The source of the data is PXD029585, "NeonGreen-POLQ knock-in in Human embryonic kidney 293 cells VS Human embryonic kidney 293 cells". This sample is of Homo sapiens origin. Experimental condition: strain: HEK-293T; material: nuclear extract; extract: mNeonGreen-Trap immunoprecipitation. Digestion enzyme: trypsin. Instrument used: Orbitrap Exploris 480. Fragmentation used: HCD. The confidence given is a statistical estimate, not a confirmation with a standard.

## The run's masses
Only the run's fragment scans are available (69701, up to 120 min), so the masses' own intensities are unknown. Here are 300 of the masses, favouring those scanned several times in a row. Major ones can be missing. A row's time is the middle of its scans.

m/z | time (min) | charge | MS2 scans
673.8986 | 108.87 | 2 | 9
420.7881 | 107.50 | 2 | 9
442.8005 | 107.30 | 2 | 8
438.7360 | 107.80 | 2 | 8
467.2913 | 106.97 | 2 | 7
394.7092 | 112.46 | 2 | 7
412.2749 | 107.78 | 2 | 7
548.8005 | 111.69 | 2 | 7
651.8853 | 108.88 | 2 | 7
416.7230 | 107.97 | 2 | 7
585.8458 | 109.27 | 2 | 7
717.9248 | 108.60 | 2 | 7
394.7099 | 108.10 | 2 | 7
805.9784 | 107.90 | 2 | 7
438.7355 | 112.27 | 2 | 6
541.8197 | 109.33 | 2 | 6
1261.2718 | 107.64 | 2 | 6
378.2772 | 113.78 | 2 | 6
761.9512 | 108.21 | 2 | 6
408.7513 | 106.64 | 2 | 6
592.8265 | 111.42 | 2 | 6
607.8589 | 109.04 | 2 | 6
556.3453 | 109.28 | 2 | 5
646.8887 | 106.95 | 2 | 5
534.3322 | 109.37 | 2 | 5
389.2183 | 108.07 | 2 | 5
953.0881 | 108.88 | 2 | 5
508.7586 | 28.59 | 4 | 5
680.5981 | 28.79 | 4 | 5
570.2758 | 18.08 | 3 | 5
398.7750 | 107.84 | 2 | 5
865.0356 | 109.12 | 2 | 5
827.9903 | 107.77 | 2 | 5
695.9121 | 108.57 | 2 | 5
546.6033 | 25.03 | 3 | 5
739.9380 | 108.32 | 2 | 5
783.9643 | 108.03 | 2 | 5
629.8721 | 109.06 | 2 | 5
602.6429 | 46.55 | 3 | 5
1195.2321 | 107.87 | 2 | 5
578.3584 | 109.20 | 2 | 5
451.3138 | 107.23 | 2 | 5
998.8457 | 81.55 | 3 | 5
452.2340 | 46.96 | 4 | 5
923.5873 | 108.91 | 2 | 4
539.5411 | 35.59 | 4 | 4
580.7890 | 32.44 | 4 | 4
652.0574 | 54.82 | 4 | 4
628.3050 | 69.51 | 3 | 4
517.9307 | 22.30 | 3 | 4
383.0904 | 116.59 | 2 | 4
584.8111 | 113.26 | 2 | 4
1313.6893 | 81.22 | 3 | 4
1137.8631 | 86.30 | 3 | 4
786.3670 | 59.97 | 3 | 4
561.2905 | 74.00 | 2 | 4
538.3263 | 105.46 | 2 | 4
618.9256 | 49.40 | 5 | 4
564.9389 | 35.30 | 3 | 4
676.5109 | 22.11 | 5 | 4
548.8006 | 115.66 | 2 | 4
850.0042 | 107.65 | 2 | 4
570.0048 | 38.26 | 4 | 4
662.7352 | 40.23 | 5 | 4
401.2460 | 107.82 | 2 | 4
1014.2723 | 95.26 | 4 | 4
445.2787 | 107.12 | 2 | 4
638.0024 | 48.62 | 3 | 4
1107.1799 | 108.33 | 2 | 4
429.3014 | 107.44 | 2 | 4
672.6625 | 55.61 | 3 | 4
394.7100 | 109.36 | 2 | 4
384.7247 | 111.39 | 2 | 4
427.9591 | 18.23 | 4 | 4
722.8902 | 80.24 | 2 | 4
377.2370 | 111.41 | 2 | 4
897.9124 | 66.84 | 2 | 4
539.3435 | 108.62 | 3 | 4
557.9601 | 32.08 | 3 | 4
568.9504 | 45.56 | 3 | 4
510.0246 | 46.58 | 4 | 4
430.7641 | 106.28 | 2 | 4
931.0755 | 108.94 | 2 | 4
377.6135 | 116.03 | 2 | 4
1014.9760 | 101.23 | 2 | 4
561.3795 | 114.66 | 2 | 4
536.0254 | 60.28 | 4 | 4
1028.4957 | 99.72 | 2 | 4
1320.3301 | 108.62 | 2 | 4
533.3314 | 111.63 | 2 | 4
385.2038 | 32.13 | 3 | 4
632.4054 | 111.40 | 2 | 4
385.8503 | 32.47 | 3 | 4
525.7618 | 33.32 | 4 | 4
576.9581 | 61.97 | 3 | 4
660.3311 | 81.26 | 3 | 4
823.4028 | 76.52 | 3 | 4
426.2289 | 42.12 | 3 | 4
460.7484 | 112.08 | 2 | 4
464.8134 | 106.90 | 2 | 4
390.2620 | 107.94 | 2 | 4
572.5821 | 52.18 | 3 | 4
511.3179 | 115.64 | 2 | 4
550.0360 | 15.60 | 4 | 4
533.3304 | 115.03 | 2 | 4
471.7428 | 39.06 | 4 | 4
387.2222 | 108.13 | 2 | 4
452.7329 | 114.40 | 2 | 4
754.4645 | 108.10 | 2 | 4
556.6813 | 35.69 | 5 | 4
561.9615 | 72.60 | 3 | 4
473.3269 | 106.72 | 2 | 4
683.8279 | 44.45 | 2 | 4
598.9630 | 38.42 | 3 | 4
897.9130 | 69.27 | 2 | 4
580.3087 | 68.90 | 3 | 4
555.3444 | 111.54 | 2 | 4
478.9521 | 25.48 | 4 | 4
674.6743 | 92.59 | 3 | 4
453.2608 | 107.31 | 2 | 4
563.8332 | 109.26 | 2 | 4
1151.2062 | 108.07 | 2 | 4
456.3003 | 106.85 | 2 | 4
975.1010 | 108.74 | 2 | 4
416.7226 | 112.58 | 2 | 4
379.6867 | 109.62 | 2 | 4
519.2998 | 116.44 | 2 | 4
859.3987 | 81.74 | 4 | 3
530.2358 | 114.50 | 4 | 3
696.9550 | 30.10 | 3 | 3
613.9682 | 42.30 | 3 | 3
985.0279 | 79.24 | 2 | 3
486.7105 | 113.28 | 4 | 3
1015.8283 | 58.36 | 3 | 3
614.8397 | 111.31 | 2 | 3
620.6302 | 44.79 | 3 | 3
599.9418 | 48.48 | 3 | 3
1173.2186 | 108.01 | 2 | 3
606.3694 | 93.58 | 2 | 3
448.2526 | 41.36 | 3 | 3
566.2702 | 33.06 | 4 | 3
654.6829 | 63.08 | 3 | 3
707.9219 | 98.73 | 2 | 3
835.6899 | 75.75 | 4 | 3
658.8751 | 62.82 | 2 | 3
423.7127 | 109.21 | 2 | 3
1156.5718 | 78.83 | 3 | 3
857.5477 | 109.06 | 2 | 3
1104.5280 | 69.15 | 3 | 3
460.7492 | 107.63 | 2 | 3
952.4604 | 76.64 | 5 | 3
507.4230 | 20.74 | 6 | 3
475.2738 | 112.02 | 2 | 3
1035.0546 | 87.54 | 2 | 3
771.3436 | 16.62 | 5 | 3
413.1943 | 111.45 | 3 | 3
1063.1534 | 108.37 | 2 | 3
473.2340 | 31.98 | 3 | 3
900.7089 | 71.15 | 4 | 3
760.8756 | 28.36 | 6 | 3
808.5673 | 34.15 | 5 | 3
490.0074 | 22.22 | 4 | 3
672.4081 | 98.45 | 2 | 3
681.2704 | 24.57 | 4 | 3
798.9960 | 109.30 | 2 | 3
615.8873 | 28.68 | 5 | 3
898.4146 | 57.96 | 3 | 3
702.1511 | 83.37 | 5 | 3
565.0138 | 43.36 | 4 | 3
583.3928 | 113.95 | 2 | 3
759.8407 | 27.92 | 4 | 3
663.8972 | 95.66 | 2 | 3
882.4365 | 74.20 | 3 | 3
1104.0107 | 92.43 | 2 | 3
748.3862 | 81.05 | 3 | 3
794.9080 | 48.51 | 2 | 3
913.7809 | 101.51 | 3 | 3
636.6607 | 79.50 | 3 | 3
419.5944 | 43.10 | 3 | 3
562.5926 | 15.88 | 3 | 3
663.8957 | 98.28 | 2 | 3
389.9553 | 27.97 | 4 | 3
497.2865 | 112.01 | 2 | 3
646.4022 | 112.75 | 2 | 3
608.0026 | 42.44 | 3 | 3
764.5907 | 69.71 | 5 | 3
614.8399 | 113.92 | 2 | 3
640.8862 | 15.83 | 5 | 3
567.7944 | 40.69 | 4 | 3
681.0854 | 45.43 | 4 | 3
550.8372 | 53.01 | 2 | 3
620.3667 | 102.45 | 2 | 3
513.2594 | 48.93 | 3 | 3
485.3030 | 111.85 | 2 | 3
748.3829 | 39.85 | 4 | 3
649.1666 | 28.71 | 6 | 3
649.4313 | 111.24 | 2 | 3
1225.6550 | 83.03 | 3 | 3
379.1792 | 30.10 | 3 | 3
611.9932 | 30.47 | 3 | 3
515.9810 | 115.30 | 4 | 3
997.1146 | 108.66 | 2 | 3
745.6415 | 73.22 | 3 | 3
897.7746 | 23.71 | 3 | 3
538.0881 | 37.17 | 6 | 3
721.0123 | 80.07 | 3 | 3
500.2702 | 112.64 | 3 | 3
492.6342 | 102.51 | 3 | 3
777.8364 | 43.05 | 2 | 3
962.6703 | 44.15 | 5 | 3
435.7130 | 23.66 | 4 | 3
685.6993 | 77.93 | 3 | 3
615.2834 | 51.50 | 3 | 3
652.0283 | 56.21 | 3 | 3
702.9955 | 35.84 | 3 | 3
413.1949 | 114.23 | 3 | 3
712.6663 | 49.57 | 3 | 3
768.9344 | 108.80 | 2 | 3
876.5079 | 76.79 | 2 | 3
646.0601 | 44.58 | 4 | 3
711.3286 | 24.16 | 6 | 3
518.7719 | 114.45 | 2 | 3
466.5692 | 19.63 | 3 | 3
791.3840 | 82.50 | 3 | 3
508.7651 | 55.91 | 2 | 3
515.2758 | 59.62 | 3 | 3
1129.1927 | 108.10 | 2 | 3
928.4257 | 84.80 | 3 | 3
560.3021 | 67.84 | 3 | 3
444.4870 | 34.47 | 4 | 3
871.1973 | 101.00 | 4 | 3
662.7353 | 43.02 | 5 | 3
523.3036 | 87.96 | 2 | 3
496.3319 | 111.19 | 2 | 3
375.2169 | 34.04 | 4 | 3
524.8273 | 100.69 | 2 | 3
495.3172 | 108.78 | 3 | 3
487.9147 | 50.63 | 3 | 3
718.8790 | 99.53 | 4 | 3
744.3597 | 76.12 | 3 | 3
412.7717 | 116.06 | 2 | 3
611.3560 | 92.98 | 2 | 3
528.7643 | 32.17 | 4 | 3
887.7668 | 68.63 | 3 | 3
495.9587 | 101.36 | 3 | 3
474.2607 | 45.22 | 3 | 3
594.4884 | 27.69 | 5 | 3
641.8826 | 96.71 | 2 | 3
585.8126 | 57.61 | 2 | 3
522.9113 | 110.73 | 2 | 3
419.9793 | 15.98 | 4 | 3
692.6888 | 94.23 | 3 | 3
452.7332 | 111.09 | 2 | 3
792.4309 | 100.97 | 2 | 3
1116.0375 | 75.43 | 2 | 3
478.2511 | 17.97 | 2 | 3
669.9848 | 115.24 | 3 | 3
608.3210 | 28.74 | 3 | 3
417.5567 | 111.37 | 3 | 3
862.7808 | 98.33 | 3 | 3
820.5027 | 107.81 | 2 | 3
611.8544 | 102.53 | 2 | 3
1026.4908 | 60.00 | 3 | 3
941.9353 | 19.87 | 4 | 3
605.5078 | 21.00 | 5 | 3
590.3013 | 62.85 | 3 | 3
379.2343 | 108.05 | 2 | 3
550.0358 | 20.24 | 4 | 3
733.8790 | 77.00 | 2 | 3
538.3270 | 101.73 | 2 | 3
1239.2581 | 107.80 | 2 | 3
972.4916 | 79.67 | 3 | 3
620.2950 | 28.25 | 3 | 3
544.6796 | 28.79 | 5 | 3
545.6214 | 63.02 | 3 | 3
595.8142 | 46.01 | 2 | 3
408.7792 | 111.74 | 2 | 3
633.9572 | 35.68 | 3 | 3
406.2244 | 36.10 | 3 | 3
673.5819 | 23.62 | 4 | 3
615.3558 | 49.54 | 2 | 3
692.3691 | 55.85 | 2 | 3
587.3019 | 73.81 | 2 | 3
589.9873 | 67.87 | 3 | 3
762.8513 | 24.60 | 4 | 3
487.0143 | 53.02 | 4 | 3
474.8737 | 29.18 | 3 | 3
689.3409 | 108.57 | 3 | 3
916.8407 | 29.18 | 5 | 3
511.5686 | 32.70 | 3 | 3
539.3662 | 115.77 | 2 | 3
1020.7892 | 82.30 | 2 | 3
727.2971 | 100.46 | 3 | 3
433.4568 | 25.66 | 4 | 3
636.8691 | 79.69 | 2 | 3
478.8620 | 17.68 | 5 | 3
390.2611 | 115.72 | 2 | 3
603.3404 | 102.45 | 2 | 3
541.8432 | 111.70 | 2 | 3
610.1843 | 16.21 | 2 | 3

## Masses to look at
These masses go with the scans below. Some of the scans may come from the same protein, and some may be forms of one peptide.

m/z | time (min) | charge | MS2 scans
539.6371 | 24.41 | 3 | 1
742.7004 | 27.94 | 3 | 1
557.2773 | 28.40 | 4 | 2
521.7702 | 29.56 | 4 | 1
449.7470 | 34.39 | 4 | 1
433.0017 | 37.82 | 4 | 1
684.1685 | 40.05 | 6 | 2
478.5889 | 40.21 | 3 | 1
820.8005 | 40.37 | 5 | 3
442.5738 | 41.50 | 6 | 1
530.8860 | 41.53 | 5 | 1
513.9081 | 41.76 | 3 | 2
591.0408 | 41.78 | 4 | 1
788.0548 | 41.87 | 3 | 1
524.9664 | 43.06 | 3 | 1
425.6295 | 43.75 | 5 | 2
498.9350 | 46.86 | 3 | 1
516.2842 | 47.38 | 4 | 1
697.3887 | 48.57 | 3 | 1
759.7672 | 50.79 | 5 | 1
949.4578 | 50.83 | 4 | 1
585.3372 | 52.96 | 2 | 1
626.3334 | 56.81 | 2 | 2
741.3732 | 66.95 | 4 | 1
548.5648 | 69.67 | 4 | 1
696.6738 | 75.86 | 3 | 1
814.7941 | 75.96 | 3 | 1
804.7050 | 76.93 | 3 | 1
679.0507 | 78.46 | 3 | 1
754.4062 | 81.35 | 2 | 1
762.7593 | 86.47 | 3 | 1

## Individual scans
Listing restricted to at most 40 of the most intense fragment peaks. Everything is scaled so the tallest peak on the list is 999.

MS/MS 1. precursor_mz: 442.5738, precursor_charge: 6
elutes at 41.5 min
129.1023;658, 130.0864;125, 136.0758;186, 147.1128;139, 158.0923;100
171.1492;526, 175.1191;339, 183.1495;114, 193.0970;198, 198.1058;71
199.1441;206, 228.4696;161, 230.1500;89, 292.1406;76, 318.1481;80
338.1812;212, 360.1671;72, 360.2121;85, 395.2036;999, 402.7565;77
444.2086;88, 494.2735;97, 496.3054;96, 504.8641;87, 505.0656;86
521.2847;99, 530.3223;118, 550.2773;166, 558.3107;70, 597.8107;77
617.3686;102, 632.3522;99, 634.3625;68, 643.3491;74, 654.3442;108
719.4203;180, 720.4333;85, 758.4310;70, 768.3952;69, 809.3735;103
Best candidate: LQEREHSVHDSVELHLRVPLEK
Conf.: uncertain, 60%
Could also be: -
Source protein: Sentrin-specific protease 1 (SENP1, Q9P0U3), if the peptide is right
Peak identities:
y1-H2O+: 129.1023
y1-NH3+: 130.0864
y1+: 147.1128
y8++: 496.3054
b9-NH3++: 550.2773
y10++: 617.3686
Probably mixed in: VVTKPGHIINPIKAEDVGYR/5 at m/z 442.05, with y1+ 175.1191, b2+ 199.1441, y2+ 338.1812, y3+ 395.2036, y4+ 494.2735, b7+ 719.4203, y7+ 809.3735

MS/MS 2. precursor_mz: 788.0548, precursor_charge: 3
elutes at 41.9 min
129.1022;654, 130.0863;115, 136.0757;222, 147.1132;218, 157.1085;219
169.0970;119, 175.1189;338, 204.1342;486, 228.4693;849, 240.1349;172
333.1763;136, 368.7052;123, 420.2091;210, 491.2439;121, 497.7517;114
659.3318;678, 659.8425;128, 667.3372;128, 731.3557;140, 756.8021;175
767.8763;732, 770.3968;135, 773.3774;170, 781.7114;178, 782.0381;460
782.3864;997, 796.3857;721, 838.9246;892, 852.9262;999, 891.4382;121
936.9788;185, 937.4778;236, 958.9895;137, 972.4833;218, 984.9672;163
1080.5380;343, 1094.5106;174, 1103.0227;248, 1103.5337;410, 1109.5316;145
Best candidate: RHVSTAEETVQEEEREIYR selected as M+1
Conf.: probable, 85%
Could also be: -
Source protein: Sentrin-specific protease 1 (SENP1, Q9P0U3)
Peak identities:
imm(Y): 136.0757
y1-H2O+: 157.1085
y1+: 175.1189
y5++: 368.7052
y7++: 497.7517
p-H2O+++: 781.7114
p-NH3+++: 782.0381
b15++: 891.4382
y16++: 984.9672
y18-NH3++: 1094.5106
y18++: 1103.0227
y18++ isotope: 1103.5337

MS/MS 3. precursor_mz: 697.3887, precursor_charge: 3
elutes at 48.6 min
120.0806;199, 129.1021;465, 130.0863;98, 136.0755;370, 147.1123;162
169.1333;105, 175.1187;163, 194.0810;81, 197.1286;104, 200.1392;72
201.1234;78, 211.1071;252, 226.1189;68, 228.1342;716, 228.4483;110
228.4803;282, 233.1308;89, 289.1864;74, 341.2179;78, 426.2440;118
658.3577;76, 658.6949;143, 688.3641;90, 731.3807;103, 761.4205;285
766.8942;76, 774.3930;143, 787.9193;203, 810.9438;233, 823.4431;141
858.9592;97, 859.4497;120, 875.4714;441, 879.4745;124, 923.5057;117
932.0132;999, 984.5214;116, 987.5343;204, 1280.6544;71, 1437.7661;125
Best candidate: VQLEVGR[Dimethyl]PQAPLNSFHAAK
Conf.: probable, 85%
Could also be: -
Source protein: Mitotic deacetylase-associated SANT domain protein (MIDEAS, Q6PJG2)
Peak identities:
imm(F): 120.0806
y1-H2O+: 129.1021
y1-NH3+: 130.0863
y1+: 147.1123
a2+: 200.1392
y2-NH3+: 201.1234
b2-NH3+: 211.1071
internal PQ: 226.1189
b2+: 228.1342
y3+: 289.1864
b3+: 341.2179
y4+: 426.2440
y14++: 761.4205
y7+: 774.3930
y15++: 810.9438
y16++: 875.4714
y17-NH3++: 923.5057
y17++: 932.0132
y9+: 984.5214
y18-NH3++: 987.5343
y12+: 1280.6544

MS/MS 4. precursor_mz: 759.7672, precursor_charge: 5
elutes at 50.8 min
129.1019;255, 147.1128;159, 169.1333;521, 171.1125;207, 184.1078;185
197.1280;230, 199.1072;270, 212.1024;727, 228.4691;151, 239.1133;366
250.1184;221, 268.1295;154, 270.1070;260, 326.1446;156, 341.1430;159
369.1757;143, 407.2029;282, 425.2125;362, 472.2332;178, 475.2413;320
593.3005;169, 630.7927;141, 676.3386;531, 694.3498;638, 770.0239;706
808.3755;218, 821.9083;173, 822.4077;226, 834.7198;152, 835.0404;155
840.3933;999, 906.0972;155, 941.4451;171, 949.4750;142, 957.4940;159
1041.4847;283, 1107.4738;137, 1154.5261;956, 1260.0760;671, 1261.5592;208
Best candidate: THSVPATPTSTPVPNPEAESSSKEGELDARDLEMSK
Conf.: probable, 90%
Could also be: -
Source protein: Sororin (CDCA5, Q96FF9)
Peak identities:
y1-H2O+: 129.1019
y1+: 147.1128
internal VP-CO: 169.1333
internal TP-CO: 171.1125
internal PN-CO: 184.1078
internal VP: 197.1280
internal TP: 199.1072
internal PN: 212.1024
b2+: 239.1133
b3+: 326.1446
internal NPE: 341.1430
b4-H2O+: 407.2029
b4+: 425.2125
y8++: 475.2413
b6+: 593.3005
b7-H2O+: 676.3386
b7+: 694.3498
y21+++: 770.0239
y23+++: 840.3933
y17++: 941.4451
y8+: 949.4750
y19++: 1041.4847
y21++: 1154.5261
y23++: 1260.0760

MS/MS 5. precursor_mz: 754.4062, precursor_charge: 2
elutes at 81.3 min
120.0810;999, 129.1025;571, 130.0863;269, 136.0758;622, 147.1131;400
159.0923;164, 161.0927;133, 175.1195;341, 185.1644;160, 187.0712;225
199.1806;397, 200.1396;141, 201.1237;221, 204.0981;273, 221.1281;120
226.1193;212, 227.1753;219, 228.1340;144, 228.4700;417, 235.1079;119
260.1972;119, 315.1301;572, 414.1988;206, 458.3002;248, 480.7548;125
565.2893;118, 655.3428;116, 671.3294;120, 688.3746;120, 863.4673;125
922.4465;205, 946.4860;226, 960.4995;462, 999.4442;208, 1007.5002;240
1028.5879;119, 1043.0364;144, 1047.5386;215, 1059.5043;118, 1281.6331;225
Best candidate: LLSFSPEEFPTLK
Conf.: secure, 99%
Could also be: -
Source protein: Protein PRRC2B (PRRC2B, Q5JSZ5)
Peak identities:
imm(F): 120.0810
y1-H2O+: 129.1025
y1-NH3+: 130.0863
y1+: 147.1131
a2+: 199.1806
b2+: 227.1753
y2+: 260.1972
y4+: 458.3002
y8++: 480.7548
y7+: 863.4673
y8+: 960.4995
y9+: 1047.5386
y11+: 1281.6331

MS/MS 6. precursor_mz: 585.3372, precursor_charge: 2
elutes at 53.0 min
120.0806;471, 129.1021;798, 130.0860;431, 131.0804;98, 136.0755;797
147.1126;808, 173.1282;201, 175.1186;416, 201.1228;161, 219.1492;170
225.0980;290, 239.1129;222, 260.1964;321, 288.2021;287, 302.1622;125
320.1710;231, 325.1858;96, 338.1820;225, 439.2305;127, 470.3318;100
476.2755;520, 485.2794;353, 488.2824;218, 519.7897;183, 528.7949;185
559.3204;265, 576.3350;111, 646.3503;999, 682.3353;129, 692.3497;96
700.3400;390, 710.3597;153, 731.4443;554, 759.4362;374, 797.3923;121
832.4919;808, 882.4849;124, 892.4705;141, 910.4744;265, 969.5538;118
Best candidate: LSHTFGGPLLK
Conf.: secure, 99%
Could also be: -
Source protein: Zinc finger protein 385A (ZNF385A, Q96PM9)
Peak identities:
imm(F): 120.0806
y1-H2O+: 129.1021
y1-NH3+: 130.0860
y1+: 147.1126
a2+: 173.1282
b2+: 201.1228
internal SH: 225.0980
internal HT: 239.1129
y2+: 260.1964
b3-H2O+: 320.1710
internal GGPL: 325.1858
b3+: 338.1820
b4+: 439.2305
y4+: 470.3318
y9-H2O++: 476.2755
y9++: 485.2794
y10-H2O++: 519.7897
y10++: 528.7949
p-H2O++: 576.3350
b7-H2O+: 682.3353
b7+: 700.3400
y7+: 731.4443
b8+: 797.3923
y8+: 832.4919
a9+: 882.4849
b9-H2O+: 892.4705
b9+: 910.4744
y9+: 969.5538

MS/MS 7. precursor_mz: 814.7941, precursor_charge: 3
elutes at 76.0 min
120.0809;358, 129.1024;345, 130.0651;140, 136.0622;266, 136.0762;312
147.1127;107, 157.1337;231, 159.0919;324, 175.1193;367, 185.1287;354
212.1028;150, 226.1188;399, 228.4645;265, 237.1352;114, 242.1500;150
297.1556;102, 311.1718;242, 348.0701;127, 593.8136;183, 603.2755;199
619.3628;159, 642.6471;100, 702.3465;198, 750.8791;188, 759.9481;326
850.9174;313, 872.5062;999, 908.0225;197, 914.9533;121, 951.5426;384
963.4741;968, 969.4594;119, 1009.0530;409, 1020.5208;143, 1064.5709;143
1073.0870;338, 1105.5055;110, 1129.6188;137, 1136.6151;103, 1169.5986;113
Best candidate: ALLQDSAPQPALPQVQIPFPRR
Conf.: probable, 90%
Could also be: -
Source protein: Mitotic deacetylase-associated SANT domain protein (MIDEAS, Q6PJG2)
Peak identities:
imm(F): 120.0809
a2+: 157.1337
y1+: 175.1193
b2+: 185.1287
internal PQ: 226.1188
internal LQ: 242.1500
internal APQ: 297.1556
y10++: 619.3628
y13++: 759.9481
y15++: 872.5062
y16++: 908.0225
y17++: 951.5426
y18++: 1009.0530
y19-NH3++: 1064.5709
y19++: 1073.0870
y20++: 1129.6188

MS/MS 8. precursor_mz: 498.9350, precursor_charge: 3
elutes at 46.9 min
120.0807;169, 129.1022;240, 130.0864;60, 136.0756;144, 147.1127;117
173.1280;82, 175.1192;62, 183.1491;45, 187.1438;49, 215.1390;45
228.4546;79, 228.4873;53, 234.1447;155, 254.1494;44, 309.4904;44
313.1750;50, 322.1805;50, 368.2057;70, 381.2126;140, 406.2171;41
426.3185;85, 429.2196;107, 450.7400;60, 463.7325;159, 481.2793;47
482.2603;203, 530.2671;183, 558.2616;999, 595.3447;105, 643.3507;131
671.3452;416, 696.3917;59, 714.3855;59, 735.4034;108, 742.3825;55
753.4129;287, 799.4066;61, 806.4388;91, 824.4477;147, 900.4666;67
Best candidate: SRGAGELAGTLTFSK
Conf.: secure, 99%
Could also be: -
Source protein: Zinc finger protein 385A (ZNF385A, Q96PM9)
Peak identities:
imm(F): 120.0807
y1-H2O+: 129.1022
y1-NH3+: 130.0864
y1+: 147.1127
internal TL-CO: 187.1438
internal TL: 215.1390
y2+: 234.1447
y7-H2O++: 368.2057
y3+: 381.2126
b5+: 429.2196
y4+: 482.2603
a6+: 530.2671
b6+: 558.2616
y5+: 595.3447
a7+: 643.3507
b7+: 671.3452
y6+: 696.3917
a8+: 714.3855
y7-H2O+: 735.4034
b8+: 742.3825
y7+: 753.4129
b9+: 799.4066
y8-H2O+: 806.4388
y8+: 824.4477

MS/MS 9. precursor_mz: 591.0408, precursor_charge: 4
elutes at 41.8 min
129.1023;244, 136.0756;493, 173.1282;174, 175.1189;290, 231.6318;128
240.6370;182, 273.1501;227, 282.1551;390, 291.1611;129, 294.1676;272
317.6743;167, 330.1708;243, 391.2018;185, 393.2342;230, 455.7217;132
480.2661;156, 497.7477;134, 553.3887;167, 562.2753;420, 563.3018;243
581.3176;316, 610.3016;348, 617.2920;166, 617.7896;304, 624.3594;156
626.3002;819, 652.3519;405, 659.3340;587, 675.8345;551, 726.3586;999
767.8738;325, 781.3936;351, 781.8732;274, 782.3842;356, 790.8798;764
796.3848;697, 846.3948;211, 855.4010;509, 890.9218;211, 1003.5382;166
Best candidate: RHVSTAEETVQEEEREIYR
Conf.: secure, 99%
Could also be: -
Source protein: Sentrin-specific protease 1 (SENP1, Q9P0U3)
Peak identities:
imm(Y): 136.0756
y1+: 175.1189
b4-H2O++: 231.6318
b4++: 240.6370
b5-H2O++: 282.1551
b5++: 291.1611
b2+: 294.1676
b6-H2O++: 317.6743
b7++: 391.2018
b3+: 393.2342
b8++: 455.7217
b4+: 480.2661
y7++: 497.7477
y8++: 562.2753
b5-H2O+: 563.3018
b5+: 581.3176
y9-H2O++: 617.2920
y9-NH3++: 617.7896
a6+: 624.3594
y9++: 626.3002
b6+: 652.3519
y10++: 675.8345
y11++: 726.3586
b7+: 781.3936
y12-H2O++: 781.8732
y12++: 790.8798
y13-H2O++: 846.3948
y13++: 855.4010
y14++: 890.9218

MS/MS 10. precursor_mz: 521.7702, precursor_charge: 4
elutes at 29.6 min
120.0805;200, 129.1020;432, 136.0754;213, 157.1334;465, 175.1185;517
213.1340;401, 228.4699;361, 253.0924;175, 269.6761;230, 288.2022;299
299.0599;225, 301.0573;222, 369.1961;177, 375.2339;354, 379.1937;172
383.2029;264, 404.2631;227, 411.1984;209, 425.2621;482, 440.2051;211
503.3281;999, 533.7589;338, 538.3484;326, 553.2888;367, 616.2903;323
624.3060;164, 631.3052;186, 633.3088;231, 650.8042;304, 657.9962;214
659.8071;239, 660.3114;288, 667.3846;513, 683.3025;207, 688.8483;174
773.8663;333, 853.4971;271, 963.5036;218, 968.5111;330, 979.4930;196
Best candidate: LQEREHSVHDSVELHLR
Conf.: secure, 99%
Could also be: -
Source protein: Sentrin-specific protease 1 (SENP1, Q9P0U3)
Peak identities:
y1+: 175.1185
y3++: 213.1340
internal HD: 253.0924
y4++: 269.6761
y2+: 288.2022
y9+++: 369.1961
b10+++: 411.1984
y3+: 425.2621
b11+++: 440.2051
y4+: 538.3484
y9++: 553.2888
b10++: 616.2903
b11-H2O++: 650.8042
b11++: 659.8071
b11++ isotope: 660.3114
y5+: 667.3846
b13++: 773.8663
y7+: 853.4971
y8+: 968.5111
b8+: 979.4930

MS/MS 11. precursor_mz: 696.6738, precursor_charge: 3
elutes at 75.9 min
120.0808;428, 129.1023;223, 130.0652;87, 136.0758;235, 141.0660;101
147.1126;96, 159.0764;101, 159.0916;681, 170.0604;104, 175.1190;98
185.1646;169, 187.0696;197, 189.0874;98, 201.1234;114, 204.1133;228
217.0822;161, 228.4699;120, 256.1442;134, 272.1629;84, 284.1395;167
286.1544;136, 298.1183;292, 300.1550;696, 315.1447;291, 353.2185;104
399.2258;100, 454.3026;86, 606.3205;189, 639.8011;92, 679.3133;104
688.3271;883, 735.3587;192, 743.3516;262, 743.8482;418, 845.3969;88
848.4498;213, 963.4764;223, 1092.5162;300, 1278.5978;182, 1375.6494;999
Best candidate: ADLVWQPWEDLESSREK
Conf.: secure, 99%
Could also be: -
Source protein: Mitotic deacetylase-associated SANT domain protein (MIDEAS, Q6PJG2)
Peak identities:
y1-H2O+: 129.1023
y1+: 147.1126
a2+: 159.0764
imm(W): 159.0916
b2+: 187.0696
internal ES-CO: 189.0874
internal ES: 217.0822
internal PW-CO: 256.1442
a3+: 272.1629
internal PW: 284.1395
internal VW: 286.1544
b3+: 300.1550
internal WQ: 315.1447
b4+: 399.2258
y5+: 606.3205
y10++: 639.8011
y11++: 688.3271
y6+: 735.3587
y12-H2O++: 743.3516
y12-NH3++: 743.8482
y13++: 845.3969
y7+: 848.4498
y8+: 963.4764
y9+: 1092.5162
y10+: 1278.5978
y11+: 1375.6494

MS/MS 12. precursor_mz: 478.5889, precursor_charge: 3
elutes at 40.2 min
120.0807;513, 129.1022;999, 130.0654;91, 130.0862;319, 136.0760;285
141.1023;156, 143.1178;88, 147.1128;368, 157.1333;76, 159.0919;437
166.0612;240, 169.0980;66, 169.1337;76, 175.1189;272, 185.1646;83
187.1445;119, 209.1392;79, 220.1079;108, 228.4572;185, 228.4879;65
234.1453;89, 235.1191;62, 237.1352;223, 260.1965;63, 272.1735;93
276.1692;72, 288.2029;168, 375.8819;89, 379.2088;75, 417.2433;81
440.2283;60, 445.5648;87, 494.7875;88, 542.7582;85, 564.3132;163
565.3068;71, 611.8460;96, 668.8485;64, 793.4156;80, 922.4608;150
Best candidate: VHFKETQFELR
Conf.: secure, 99%
Could also be: -
Source protein: Band 4.1-like protein 4A (EPB41L4A, Q9HCS5)
Peak identities:
imm(F): 120.0807
y1+: 175.1189
a2+: 209.1392
b2+: 237.1352
y2+: 288.2029
y3+: 417.2433
y10+++: 445.5648
y4+: 564.3132
y6+: 793.4156
y7+: 922.4608

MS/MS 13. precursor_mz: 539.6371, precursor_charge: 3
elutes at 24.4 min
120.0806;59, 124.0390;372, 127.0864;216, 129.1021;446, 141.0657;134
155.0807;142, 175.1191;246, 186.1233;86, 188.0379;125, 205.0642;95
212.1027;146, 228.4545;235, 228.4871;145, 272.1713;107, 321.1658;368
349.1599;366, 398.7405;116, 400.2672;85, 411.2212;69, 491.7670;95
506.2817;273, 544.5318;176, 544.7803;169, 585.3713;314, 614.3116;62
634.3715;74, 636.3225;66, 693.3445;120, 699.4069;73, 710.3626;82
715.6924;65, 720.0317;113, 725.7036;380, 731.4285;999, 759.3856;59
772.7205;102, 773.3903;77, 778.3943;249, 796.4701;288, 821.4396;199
Best candidate: HRDGVAGKPNPLLSR
Conf.: probable, 90%
Could also be: -
Source protein: Zinc finger protein 385A (ZNF385A, Q96PM9)
Peak identities:
y1+: 175.1191
y7++: 398.7405
b8++: 411.2212
y5+: 585.3713
b6+: 636.3225
b7+: 693.3445
y7+: 796.4701
b8+: 821.4396

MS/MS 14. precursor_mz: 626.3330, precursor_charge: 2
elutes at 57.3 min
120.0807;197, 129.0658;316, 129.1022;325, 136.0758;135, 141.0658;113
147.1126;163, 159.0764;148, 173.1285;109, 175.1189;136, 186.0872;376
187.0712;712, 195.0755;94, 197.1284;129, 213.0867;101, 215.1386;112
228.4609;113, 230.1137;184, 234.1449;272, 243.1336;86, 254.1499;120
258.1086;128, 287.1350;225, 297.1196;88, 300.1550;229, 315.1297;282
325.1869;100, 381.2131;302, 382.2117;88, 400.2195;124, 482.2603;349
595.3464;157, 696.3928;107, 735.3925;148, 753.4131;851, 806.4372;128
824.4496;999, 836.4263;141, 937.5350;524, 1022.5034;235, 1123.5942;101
Compared with scan 8, the neutral mass is about 243.13 Da lighter. Shared peaks include that scan's y1+, y2+, y3+, y4+, y5+, y6+, y7+ and y8+. Moved by the same mass: scan 8's b5+ to 186.0872 (b3+ here), b6+ to 315.1297 (b4+ here).
Best candidate: GAGELAGTLTFSK
Conf.: secure, 99%
Could also be: -
Source protein: Zinc finger protein 385A (ZNF385A, Q96PM9)
Peak identities:
imm(F): 120.0807
b2+: 129.0658
y1-H2O+: 129.1022
internal GT-H2O: 141.0658
y1+: 147.1126
internal GT: 159.0764
b3+: 186.0872
internal GE: 187.0712
internal TL-H2O: 197.1284
internal TL: 215.1386
internal AGT: 230.1137
y2+: 234.1449
internal EL: 243.1336
internal AGE: 258.1086
a4+: 287.1350
b4-H2O+: 297.1196
internal GEL: 300.1550
b4+: 315.1297
y3+: 381.2131
y4+: 482.2603
y5+: 595.3464
y6+: 696.3928
y7+: 753.4131
y8-H2O+: 806.4372
y8+: 824.4496
y9+: 937.5350
y11+: 1123.5942

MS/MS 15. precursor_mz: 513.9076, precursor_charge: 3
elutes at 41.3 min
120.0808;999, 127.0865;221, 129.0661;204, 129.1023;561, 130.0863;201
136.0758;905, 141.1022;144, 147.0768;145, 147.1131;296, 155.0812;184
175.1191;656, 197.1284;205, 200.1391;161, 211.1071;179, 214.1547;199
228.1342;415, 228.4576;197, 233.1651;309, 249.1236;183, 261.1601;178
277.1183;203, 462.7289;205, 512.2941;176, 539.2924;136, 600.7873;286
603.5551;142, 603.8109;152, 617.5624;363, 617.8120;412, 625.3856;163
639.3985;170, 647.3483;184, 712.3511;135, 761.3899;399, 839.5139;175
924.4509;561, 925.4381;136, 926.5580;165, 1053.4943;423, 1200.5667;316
Best candidate: QPSSEPEWTPEPR
Conf.: outside chance, 35%
Could also be: -
Source protein: Protein PRRC2B (PRRC2B, Q5JSZ5), if the peptide is right
Peak identities:
y1+: 175.1191
Probably mixed in: VQIFEYNENTRK/3 at m/z 514.26, with y1+ 147.1131, b2+ 228.1342, y5+ 647.3483, y6+ 761.3899, y7+ 924.4509, y8+ 1053.4943, y9+ 1200.5667

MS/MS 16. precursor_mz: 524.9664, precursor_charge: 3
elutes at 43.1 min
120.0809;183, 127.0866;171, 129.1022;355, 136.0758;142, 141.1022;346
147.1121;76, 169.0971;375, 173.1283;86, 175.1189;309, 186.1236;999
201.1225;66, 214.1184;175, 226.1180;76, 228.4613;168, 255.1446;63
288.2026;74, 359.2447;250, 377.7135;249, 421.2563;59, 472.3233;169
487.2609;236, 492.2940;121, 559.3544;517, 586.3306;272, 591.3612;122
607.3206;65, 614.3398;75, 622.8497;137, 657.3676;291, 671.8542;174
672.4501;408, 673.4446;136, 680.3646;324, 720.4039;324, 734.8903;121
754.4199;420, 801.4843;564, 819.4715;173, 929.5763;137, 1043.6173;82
Best candidate: IVAHAVEVPAVQSPR
Conf.: secure, 99%
Could also be: -
Source protein: Sororin (CDCA5, Q96FF9)
Peak identities:
y1+: 175.1189
y2-NH3+: 255.1446
y7++: 377.7135
b4+: 421.2563
y4+: 487.2609
b5+: 492.2940
y5+: 586.3306
b6+: 591.3612
y6+: 657.3676
b7+: 720.4039
y7+: 754.4199
b8+: 819.4715
Probably mixed in: NVDSNNKELSIAIR/3 at m/z 524.95, with b2+ 214.1184, y2+ 288.2026, y4+ 472.3233, y5+ 559.3544, y7+ 801.4843, y8+ 929.5763, y9+ 1043.6173

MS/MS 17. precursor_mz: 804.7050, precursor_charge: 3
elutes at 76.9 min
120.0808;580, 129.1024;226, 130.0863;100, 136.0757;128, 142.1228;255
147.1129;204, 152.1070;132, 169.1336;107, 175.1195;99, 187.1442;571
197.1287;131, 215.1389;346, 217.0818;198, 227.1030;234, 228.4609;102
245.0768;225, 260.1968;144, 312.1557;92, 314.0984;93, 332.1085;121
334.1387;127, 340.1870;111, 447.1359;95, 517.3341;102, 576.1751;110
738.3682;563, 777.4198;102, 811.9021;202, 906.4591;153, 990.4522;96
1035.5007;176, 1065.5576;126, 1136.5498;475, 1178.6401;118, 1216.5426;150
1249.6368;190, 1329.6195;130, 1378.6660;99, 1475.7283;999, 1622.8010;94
Best candidate: LTDSEDEFPEITEEMEKEIK
Conf.: secure, 99%
Could also be: -
Source protein: Sentrin-specific protease 1 (SENP1, Q9P0U3)
Peak identities:
imm(F): 120.0808
y1-H2O+: 129.1024
y1-NH3+: 130.0863
y1+: 147.1129
a2+: 187.1442
b2-H2O+: 197.1287
b2+: 215.1389
internal TD: 217.0818
internal PE: 227.1030
internal ED: 245.0768
y2+: 260.1968
b3-H2O+: 312.1557
internal DSE-H2O: 314.0984
internal DSE: 332.1085
internal PEI: 340.1870
internal DSED: 447.1359
y4+: 517.3341
y12++: 738.3682
y6+: 777.4198
y13++: 811.9021
y7+: 906.4591
y8+: 1035.5007
y9+: 1136.5498
y10+: 1249.6368
y11+: 1378.6660
y12+: 1475.7283
y13+: 1622.8010

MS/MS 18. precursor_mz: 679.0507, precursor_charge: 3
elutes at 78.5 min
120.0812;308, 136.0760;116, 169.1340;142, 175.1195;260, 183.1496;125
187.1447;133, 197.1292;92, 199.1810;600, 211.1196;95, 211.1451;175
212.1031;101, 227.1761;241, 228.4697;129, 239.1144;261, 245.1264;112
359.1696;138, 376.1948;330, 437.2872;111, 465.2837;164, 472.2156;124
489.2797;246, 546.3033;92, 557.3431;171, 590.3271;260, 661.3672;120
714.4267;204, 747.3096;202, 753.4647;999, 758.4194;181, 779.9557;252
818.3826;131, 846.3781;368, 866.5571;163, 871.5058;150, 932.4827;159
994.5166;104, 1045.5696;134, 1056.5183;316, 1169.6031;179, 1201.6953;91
Best candidate: AREDSGMVPLIIPVSVPVR
Conf.: probable, 90%
Could also be: -
Source protein: Mitotic deacetylase-associated SANT domain protein (MIDEAS, Q6PJG2)
Peak identities:
y1+: 175.1195
b2-NH3+: 211.1196
b4+: 472.2156
y5+: 557.3431
b7+: 747.3096
y7+: 753.4647
a8+: 818.3826
b8+: 846.3781
y8+: 866.5571
b10+: 1056.5183
b11+: 1169.6031

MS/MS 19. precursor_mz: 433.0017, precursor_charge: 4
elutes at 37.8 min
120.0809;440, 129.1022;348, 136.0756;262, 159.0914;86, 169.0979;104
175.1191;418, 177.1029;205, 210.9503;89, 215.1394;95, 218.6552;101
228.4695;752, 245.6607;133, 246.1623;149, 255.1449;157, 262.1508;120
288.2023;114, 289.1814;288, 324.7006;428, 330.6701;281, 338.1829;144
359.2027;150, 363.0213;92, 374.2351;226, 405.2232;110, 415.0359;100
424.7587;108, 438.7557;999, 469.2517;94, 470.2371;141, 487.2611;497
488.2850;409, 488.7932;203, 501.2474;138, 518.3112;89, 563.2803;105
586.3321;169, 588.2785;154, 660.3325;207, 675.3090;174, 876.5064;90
Relative to scan 16, this peptide measures about 156.10 Da heavier. The peaks in common include scan 16's y1+, y4+ and y5+. Moved by the same mass: that scan's b7+ to 876.5064 (b8+ here).
Best candidate: RIVAHAVEVPAVQSPR
Conf.: secure, 99%
Could also be: -
Source protein: Sororin (CDCA5, Q96FF9)
Peak identities:
internal PA: 169.0979
y1+: 175.1191
y2-NH3+: 255.1449
b5++: 289.1814
b6++: 324.7006
y3+: 359.2027
b7++: 374.2351
b8++: 438.7557
y4-H2O+: 469.2517
y4-NH3+: 470.2371
y4+: 487.2611
b9++: 488.2850
y5+: 586.3321
b8+: 876.5064

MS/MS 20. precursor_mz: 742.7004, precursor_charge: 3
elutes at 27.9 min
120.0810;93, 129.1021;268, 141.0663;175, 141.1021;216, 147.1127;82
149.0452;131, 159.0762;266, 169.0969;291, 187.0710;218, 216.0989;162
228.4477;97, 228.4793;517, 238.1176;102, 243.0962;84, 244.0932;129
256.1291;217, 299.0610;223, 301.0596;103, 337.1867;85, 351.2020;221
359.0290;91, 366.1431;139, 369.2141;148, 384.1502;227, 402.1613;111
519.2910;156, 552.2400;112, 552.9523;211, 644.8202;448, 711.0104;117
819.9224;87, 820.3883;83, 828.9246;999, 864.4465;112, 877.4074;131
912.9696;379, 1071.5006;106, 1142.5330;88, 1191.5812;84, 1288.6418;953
Best candidate: GEGGTPAPASLPGGSKEEEEKAK
Conf.: probable, 90%
Could also be: -
Source protein: Zinc finger protein 385A (ZNF385A, Q96PM9)
Peak identities:
y1-H2O+: 129.1021
internal PA-CO: 141.1021
y1+: 147.1127
a2+: 159.0762
internal PA: 169.0969
b2+: 187.0710
a3+: 216.0989
internal GTP-H2O: 238.1176
b3+: 244.0932
internal GTP: 256.1291
internal PAPA: 337.1867
internal PASL: 369.2141
b5-H2O+: 384.1502
b5+: 402.1613
b7-H2O+: 552.2400
y12++: 644.8202
y16-H2O++: 819.9224
y16++: 828.9246
y17++: 864.4465
y18++: 912.9696
y11+: 1191.5812
y12+: 1288.6418

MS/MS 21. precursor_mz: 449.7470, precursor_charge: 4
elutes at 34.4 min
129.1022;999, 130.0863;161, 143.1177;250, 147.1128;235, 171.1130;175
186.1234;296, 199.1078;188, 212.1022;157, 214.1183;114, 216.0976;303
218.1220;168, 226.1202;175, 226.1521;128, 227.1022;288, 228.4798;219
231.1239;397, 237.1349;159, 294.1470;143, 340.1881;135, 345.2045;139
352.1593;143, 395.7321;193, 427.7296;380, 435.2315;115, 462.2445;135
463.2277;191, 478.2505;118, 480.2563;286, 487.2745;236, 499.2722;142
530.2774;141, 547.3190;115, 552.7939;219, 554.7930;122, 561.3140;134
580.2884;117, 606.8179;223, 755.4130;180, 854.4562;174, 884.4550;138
Best candidate: VAVNSLSQLEAHNKGTK
Conf.: probable, 90%
Could also be: -
Source protein: Zinc finger protein 385A (ZNF385A, Q96PM9)
Peak identities:
y1-H2O+: 129.1022
y1-NH3+: 130.0863
a2+: 143.1177
y1+: 147.1128
b2+: 171.1130
y9++: 499.2722
y5+: 547.3190
y10-NH3++: 554.7930
y11++: 606.8179
y7+: 755.4130
y8+: 884.4550

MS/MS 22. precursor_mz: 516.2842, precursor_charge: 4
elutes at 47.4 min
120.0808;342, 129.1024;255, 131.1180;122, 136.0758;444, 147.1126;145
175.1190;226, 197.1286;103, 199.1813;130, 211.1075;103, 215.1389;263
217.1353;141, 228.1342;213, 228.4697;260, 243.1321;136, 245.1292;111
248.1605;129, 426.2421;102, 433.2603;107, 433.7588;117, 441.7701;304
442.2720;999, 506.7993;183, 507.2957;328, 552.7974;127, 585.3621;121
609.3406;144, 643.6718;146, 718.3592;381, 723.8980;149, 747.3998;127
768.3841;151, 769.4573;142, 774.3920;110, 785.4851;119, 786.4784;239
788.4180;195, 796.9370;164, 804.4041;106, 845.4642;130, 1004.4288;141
Compared with scan 3, this peptide measures about 28.04 Da lighter. Shared peaks include scan 3's b2+, y1+, y4+ and y7+. Shifted by that mass, divided by the ion's charge: scan 3's y14++ to 747.3998, y15++ to 796.9370.
Best candidate: VQLEVGRPQAPLNSFHAAK
Conf.: probable, 90%
Could also be: -
Source protein: Mitotic deacetylase-associated SANT domain protein (MIDEAS, Q6PJG2)
Peak identities:
imm(F): 120.0808
y1-H2O+: 129.1024
y1+: 147.1126
b2-NH3+: 211.1075
b2+: 228.1342
y4+: 426.2421
y14++: 747.3998
y7+: 774.3920
y15-NH3++: 788.4180
y15++: 796.9370

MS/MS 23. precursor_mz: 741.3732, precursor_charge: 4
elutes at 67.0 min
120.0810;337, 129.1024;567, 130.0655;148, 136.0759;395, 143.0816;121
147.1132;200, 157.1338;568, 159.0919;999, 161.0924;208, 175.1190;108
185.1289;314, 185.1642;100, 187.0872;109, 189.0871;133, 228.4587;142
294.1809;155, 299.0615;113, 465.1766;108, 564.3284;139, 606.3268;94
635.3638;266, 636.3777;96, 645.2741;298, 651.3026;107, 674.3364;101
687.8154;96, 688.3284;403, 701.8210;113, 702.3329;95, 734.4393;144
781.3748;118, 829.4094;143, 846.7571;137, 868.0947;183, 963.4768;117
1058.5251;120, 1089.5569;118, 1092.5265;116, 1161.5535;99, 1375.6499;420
Compared with scan 11, the neutral mass is about 874.46 Da heavier. The peaks in common include scan 11's y1+, y5+, y8+, y9+, y11+ and y11++.
Best candidate: ALAAADPHKADLVWQPWEDLESSREK
Conf.: uncertain, 60%
Could also be: -
Source protein: Mitotic deacetylase-associated SANT domain protein (MIDEAS, Q6PJG2), if the peptide is right
Peak identities:
y1-H2O+: 129.1024
y2-NH3++: 130.0655
internal AA: 143.0816
y1+: 147.1132
a2+: 157.1338
imm(W): 159.0919
b2+: 185.1289
y5+: 606.3268
y11++: 688.3284
y8+: 963.4768
y9+: 1092.5265
y11+: 1375.6499

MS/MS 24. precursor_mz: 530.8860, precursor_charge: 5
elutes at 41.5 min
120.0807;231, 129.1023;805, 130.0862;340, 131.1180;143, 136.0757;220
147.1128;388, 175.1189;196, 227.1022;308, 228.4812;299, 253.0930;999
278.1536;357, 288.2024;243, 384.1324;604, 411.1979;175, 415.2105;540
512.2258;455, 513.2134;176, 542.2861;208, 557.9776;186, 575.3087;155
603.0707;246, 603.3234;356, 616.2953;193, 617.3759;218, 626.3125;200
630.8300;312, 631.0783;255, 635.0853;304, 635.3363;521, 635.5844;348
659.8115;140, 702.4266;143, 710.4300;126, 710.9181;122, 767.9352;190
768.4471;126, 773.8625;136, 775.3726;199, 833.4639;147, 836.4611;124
Relative to scan 10, this peptide measures about 566.34 Da heavier. The peaks in common include scan 10's b10++, b10+++, b11++ and b13++. Shifted by that mass, divided by the ion's charge: that scan's y9++ to 836.4611 (y14++ here), y9+++ to 557.9776 (y14+++ here).
Best candidate: LQEREHSVHDSVELHLRVPLEK
Conf.: probable, 90%
Could also be: -
Source protein: Sentrin-specific protease 1 (SENP1, Q9P0U3)
Peak identities:
y1-H2O+: 129.1023
y1-NH3+: 130.0862
y1+: 147.1128
b10+++: 411.1979
y14+++: 557.9776
b10++: 616.2953
y10++: 617.3759
b11++: 659.8115
y12++: 710.4300
y13++: 767.9352
b13++: 773.8625
y14++: 836.4611

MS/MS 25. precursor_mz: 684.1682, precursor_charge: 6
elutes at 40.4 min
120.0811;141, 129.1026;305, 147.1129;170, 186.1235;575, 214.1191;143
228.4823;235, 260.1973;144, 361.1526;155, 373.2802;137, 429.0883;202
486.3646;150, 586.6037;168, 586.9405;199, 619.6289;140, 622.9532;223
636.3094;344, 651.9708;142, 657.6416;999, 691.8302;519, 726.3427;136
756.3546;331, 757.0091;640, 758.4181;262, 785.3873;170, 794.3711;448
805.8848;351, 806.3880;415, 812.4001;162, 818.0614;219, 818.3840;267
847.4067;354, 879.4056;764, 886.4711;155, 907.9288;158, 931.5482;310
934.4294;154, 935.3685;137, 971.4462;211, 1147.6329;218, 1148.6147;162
Best candidate: DSGTLHHPHHHHSVPHQPDNLAASNTQSEGSDSVILLK
Conf.: uncertain, 60%
Could also be: -
Source protein: Sentrin-specific protease 1 (SENP1, Q9P0U3), if the peptide is right
Peak identities:
y1-H2O+: 129.1026
y1+: 147.1129
y2+: 260.1973
y3+: 373.2802
y4+: 486.3646
b21+++: 794.3711
b22+++: 818.0614
y9+: 931.5482
b17++: 971.4462
y11+: 1147.6329

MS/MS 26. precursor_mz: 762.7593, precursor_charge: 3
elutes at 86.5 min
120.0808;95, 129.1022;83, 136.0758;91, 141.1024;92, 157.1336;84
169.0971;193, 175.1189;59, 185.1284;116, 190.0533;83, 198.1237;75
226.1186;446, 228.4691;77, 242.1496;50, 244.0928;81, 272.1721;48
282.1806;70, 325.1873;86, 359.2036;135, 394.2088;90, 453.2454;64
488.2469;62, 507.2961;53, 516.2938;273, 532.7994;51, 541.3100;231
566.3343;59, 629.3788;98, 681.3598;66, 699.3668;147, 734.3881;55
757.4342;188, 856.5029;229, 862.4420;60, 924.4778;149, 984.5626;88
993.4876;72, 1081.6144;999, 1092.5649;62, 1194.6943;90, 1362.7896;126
Relative to scan 7, the neutral mass is about 156.10 Da lighter. Shared peaks include that scan's b2+ and y1+. Shifted by that mass, divided by the ion's charge: scan 7's y10++ to 541.3100 (y9++ here).
Best candidate: ALLQDSAPQPALPQVQIPFPR
Conf.: secure, 99%
Could also be: -
Source protein: Mitotic deacetylase-associated SANT domain protein (MIDEAS, Q6PJG2)
Peak identities:
imm(F): 120.0808
internal AP-CO: 141.1024
a2+: 157.1336
internal AP: 169.0971
y1+: 175.1189
b2+: 185.1284
internal PQ-CO: 198.1237
internal PQ: 226.1186
internal LQ: 242.1496
internal QD: 244.0928
y2+: 272.1721
internal PAL: 282.1806
internal PQV: 325.1873
internal APQP: 394.2088
internal PQVQ: 453.2454
internal PQPAL: 507.2961
y4+: 516.2938
y9-NH3++: 532.7994
y9++: 541.3100
y5+: 629.3788
b7-H2O+: 681.3598
b7+: 699.3668
y6+: 757.4342
y7+: 856.5029
b9+: 924.4778
y8+: 984.5626
y9+: 1081.6144
b11+: 1092.5649
y10+: 1194.6943
y12+: 1362.7896

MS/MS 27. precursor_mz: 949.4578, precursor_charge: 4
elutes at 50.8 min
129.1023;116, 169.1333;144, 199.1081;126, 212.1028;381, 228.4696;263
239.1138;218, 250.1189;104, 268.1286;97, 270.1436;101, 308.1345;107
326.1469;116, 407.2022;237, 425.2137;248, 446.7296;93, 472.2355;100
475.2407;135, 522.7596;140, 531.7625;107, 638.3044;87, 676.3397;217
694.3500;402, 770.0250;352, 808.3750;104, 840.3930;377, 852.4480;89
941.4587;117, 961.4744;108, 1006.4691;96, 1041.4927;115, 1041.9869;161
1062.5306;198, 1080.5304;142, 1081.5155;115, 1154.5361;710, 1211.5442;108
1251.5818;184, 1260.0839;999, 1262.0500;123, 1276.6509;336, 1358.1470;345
The same neutral mass as scan 4, in a different charge state and at about the same time. Shared peaks include scan 4's b7+, y8++, y17++, y19++, y21++, y21+++, y23++ and y23+++.
Best candidate: THSVPATPTSTPVPNPEAESSSKEGELDARDLEMSK
Conf.: probable, 90%
Could also be: -
Source protein: Sororin (CDCA5, Q96FF9)
Peak identities:
y1-H2O+: 129.1023
internal TP: 199.1081
internal PN: 212.1028
b2+: 239.1138
internal PAT: 270.1436
b3-H2O+: 308.1345
b3+: 326.1469
b4-H2O+: 407.2022
b4+: 425.2137
b9++: 446.7296
y8++: 475.2407
b11-H2O++: 531.7625
b7-H2O+: 676.3397
b7+: 694.3500
y21+++: 770.0250
y23+++: 840.3930
y17++: 941.4587
b10-H2O+: 961.4744
y19++: 1041.4927
y19++ isotope: 1041.9869
b11-H2O+: 1062.5306
b11+: 1080.5304
y21++: 1154.5361
y22++: 1211.5442
y23-NH3++: 1251.5818
y23++: 1260.0839
b13+: 1276.6509
y25++: 1358.1470

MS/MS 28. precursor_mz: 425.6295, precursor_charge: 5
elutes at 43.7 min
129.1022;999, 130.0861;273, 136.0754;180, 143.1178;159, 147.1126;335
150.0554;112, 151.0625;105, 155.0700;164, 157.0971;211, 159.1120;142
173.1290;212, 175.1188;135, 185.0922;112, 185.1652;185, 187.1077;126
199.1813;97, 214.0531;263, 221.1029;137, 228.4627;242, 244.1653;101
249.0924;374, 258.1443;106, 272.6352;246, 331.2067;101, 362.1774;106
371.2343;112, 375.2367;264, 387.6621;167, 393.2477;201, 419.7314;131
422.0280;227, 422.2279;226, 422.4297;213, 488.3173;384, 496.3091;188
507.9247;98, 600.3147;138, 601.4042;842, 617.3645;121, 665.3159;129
Best candidate: EHSVHDSVELHLRVPLEK
Conf.: uncertain, 60%
Could also be: -
Source protein: Sentrin-specific protease 1 (SENP1, Q9P0U3), if the peptide is right
Peak identities:
y1-H2O+: 129.1022
y1-NH3+: 130.0861
y1+: 147.1126
y2-H2O+: 258.1443
y8+++: 331.2067
y6++: 371.2343
b7-H2O++: 387.6621
p-H2O^5: 422.0280
p-NH3^5: 422.2279
p-NH3^5 isotope: 422.4297
y8++: 496.3091
y10++: 617.3645

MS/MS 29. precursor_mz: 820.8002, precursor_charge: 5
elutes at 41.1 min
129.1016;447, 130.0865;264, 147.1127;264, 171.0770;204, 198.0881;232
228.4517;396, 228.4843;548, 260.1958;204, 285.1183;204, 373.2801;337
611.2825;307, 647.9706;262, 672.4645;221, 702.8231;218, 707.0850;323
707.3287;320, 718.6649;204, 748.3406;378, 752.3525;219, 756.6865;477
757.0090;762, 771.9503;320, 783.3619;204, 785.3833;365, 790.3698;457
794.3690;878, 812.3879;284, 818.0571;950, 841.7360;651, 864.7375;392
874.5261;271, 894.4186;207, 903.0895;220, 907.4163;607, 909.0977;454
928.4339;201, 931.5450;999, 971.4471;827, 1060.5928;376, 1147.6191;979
Best candidate: DSGTLHHPHHHHSVPHQPDNLAASNTQSEGSDSVILLK
Conf.: probable, 90%
Could also be: -
Source protein: Sentrin-specific protease 1 (SENP1, Q9P0U3)
Peak identities:
y1-H2O+: 129.1016
y1-NH3+: 130.0865
y1+: 147.1127
y2+: 260.1958
y3+: 373.2801
b6+: 611.2825
b17+++: 647.9706
y6+: 672.4645
b19+++: 718.6649
b7+: 748.3406
b20+++: 756.6865
b14++: 790.3698
b21+++: 794.3690
b22+++: 818.0571
b23+++: 841.7360
y8+: 874.5261
b16++: 907.4163
y9+: 931.5450
b17++: 971.4471
y10+: 1060.5928
y11+: 1147.6191

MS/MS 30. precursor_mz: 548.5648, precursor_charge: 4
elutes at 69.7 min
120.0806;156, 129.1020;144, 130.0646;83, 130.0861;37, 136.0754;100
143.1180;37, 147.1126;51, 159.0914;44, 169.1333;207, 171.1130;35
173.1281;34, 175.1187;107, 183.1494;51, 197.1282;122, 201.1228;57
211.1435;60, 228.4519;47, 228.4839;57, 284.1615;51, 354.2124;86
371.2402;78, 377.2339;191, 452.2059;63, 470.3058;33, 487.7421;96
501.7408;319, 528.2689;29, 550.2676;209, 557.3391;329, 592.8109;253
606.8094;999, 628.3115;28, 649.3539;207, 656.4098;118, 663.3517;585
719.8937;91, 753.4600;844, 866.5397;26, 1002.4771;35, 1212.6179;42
Relative to scan 18, this peptide measures about 156.10 Da heavier. Shared peaks include scan 18's y1+, y5+, y7+ and y8+. Shifted by that mass: that scan's b4+ to 628.3115 (b5+ here), b8+ to 1002.4771 (b9+ here), b10+ to 1212.6179 (b11+ here).
Best candidate: RAREDSGMVPLIIPVSVPVR
Conf.: secure, 99%
Could also be: -
Source protein: Mitotic deacetylase-associated SANT domain protein (MIDEAS, Q6PJG2)
Peak identities:
internal VP-CO: 169.1333
y1+: 175.1187
internal PL-CO: 183.1494
internal VP: 197.1282
internal PL: 211.1435
internal PVS: 284.1615
y3-NH3+: 354.2124
y3+: 371.2402
y7++: 377.2339
b8++: 452.2059
y4+: 470.3058
b9++: 501.7408
b10++: 550.2676
y5+: 557.3391
b11++: 606.8094
b5+: 628.3115
y6+: 656.4098
b12++: 663.3517
b13++: 719.8937
y7+: 753.4600
y8+: 866.5397
b9+: 1002.4771
b11+: 1212.6179

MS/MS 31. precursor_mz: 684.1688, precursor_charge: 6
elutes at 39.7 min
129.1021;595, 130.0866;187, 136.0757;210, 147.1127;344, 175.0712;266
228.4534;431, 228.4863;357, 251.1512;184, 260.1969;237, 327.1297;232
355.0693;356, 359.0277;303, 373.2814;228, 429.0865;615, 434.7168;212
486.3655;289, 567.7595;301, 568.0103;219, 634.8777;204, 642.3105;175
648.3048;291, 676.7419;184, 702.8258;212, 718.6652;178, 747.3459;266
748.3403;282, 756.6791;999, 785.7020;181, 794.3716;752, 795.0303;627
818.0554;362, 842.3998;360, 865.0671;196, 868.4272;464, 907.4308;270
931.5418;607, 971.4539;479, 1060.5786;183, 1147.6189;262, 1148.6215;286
Same neutral mass as scan 29, at another charge. Recurring here: that scan's b21+++, b22+++, y1+, y2+, y3+, y9+, y10+ and y11+.
Best candidate: DSGTLHHPHHHHSVPHQPDNLAASNTQSEGSDSVILLK
Conf.: probable, 90%
Could also be: -
Source protein: Sentrin-specific protease 1 (SENP1, Q9P0U3)
Peak identities:
y1-H2O+: 129.1021
y1-NH3+: 130.0866
y1+: 147.1127
a2+: 175.0712
internal LH: 251.1512
y2+: 260.1969
internal PDN: 327.1297
y3+: 373.2814
y4+: 486.3655
b19+++: 718.6652
b7+: 748.3403
b20+++: 756.6791
b21+++: 794.3716
b22+++: 818.0554
b16++: 907.4308
y9+: 931.5418
b17++: 971.4539
y10+: 1060.5786
y11+: 1147.6189
y11+ isotope: 1148.6215

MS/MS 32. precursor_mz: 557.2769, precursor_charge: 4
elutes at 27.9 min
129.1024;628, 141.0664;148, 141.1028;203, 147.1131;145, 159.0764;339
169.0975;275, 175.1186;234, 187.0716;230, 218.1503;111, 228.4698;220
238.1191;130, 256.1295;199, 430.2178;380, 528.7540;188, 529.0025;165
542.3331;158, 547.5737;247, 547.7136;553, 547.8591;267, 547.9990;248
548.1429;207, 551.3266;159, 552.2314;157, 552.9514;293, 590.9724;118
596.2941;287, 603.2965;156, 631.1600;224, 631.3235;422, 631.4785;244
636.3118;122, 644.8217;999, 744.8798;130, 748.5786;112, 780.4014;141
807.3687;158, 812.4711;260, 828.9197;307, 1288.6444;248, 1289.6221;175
The same neutral mass as scan 20, at another charge and at about the same time. The peaks in common include that scan's b2+, y1+, y12+, y12++ and y16++.
Best candidate: GEGGTPAPASLPGGSKEEEEKAK
Conf.: probable, 90%
Could also be: -
Source protein: Zinc finger protein 385A (ZNF385A, Q96PM9)
Peak identities:
y1-H2O+: 129.1024
internal PA-CO: 141.1028
y1+: 147.1131
a2+: 159.0764
internal PA: 169.0975
b2+: 187.0716
y2+: 218.1503
internal GTP-H2O: 238.1191
internal GTP: 256.1295
y12+++: 430.2178
y16+++: 552.9514
y11++: 596.2941
y12-NH3++: 636.3118
y12++: 644.8217
y14++: 744.8798
y15++: 780.4014
b10-H2O+: 807.3687
y16++: 828.9197
y12+: 1288.6444

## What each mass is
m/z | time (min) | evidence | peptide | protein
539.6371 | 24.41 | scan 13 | HRDGVAGKPNPLLSR | ZNF385A
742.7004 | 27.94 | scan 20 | GEGGTPAPASLPGGSKEEEEKAK | ZNF385A
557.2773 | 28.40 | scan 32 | GEGGTPAPASLPGGSKEEEEKAK | ZNF385A
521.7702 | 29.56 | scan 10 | LQEREHSVHDSVELHLR | SENP1
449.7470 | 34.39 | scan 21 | VAVNSLSQLEAHNKGTK | ZNF385A
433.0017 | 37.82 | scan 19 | RIVAHAVEVPAVQSPR | CDCA5
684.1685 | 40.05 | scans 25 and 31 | DSGTLHHPHHHHSVPHQPDNLAASNTQSEGSDSVILLK | SENP1
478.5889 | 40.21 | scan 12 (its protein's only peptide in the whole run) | VHFKETQFELR | EPB41L4A (rests on one peptide)
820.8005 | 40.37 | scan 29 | DSGTLHHPHHHHSVPHQPDNLAASNTQSEGSDSVILLK | SENP1
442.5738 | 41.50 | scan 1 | LQEREHSVHDSVELHLRVPLEK (uncertain) | SENP1, if the peptide is right
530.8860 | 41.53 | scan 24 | LQEREHSVHDSVELHLRVPLEK | SENP1
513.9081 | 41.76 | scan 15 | QPSSEPEWTPEPR (only a guess) | PRRC2B, if the peptide is right
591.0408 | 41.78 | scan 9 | RHVSTAEETVQEEEREIYR | SENP1
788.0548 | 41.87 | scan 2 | RHVSTAEETVQEEEREIYR selected as M+1 | SENP1
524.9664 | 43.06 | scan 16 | IVAHAVEVPAVQSPR | CDCA5
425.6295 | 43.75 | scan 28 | EHSVHDSVELHLRVPLEK (uncertain) | SENP1, if the peptide is right
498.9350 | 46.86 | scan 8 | SRGAGELAGTLTFSK | ZNF385A
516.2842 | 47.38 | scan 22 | VQLEVGRPQAPLNSFHAAK | MIDEAS
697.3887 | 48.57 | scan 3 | VQLEVGR[Dimethyl]PQAPLNSFHAAK | MIDEAS
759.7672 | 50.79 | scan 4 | THSVPATPTSTPVPNPEAESSSKEGELDARDLEMSK | CDCA5
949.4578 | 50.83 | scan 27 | THSVPATPTSTPVPNPEAESSSKEGELDARDLEMSK | CDCA5
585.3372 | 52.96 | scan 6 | LSHTFGGPLLK | ZNF385A
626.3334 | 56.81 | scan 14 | GAGELAGTLTFSK | ZNF385A
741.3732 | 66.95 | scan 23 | ALAAADPHKADLVWQPWEDLESSREK (uncertain) | MIDEAS, if the peptide is right
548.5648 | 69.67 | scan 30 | RAREDSGMVPLIIPVSVPVR | MIDEAS
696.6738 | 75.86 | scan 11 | ADLVWQPWEDLESSREK | MIDEAS
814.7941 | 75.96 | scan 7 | ALLQDSAPQPALPQVQIPFPRR | MIDEAS
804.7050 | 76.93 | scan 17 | LTDSEDEFPEITEEMEKEIK | SENP1
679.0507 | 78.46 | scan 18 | AREDSGMVPLIIPVSVPVR | MIDEAS
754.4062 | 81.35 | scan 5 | LLSFSPEEFPTLK | PRRC2B
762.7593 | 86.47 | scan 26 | ALLQDSAPQPALPQVQIPFPR | MIDEAS

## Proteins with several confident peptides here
- Scans 2, 9, 10, 17, 24, 29 and 31: 5 peptides of Sentrin-specific protease 1 (SENP1, Q9P0U3). These scans cover residues 177-195, 285-322, 375-396 and 413-432 of its 644 residues. Scans 1, 25 and 28 may belong here too.
- Scans 3, 7, 11, 18, 22, 26 and 30: 6 peptides of Mitotic deacetylase-associated SANT domain protein (MIDEAS, Q6PJG2). These scans cover residues 187-205, 324-345, 515-534 and 749-765 of its 1045 residues. Scan 23 may belong here too.
- Scans 4, 16, 19 and 27: 3 peptides of Sororin (CDCA5, Q96FF9). These scans cover residues 62-77 and 105-140 of its 252 residues.
- Scans 6, 8, 13, 14, 20, 21 and 32: 6 peptides of Zinc finger protein 385A (ZNF385A, Q96PM9). These scans cover residues 58-68, 176-198, 208-224, 285-299 and 303-317 of its 386 residues.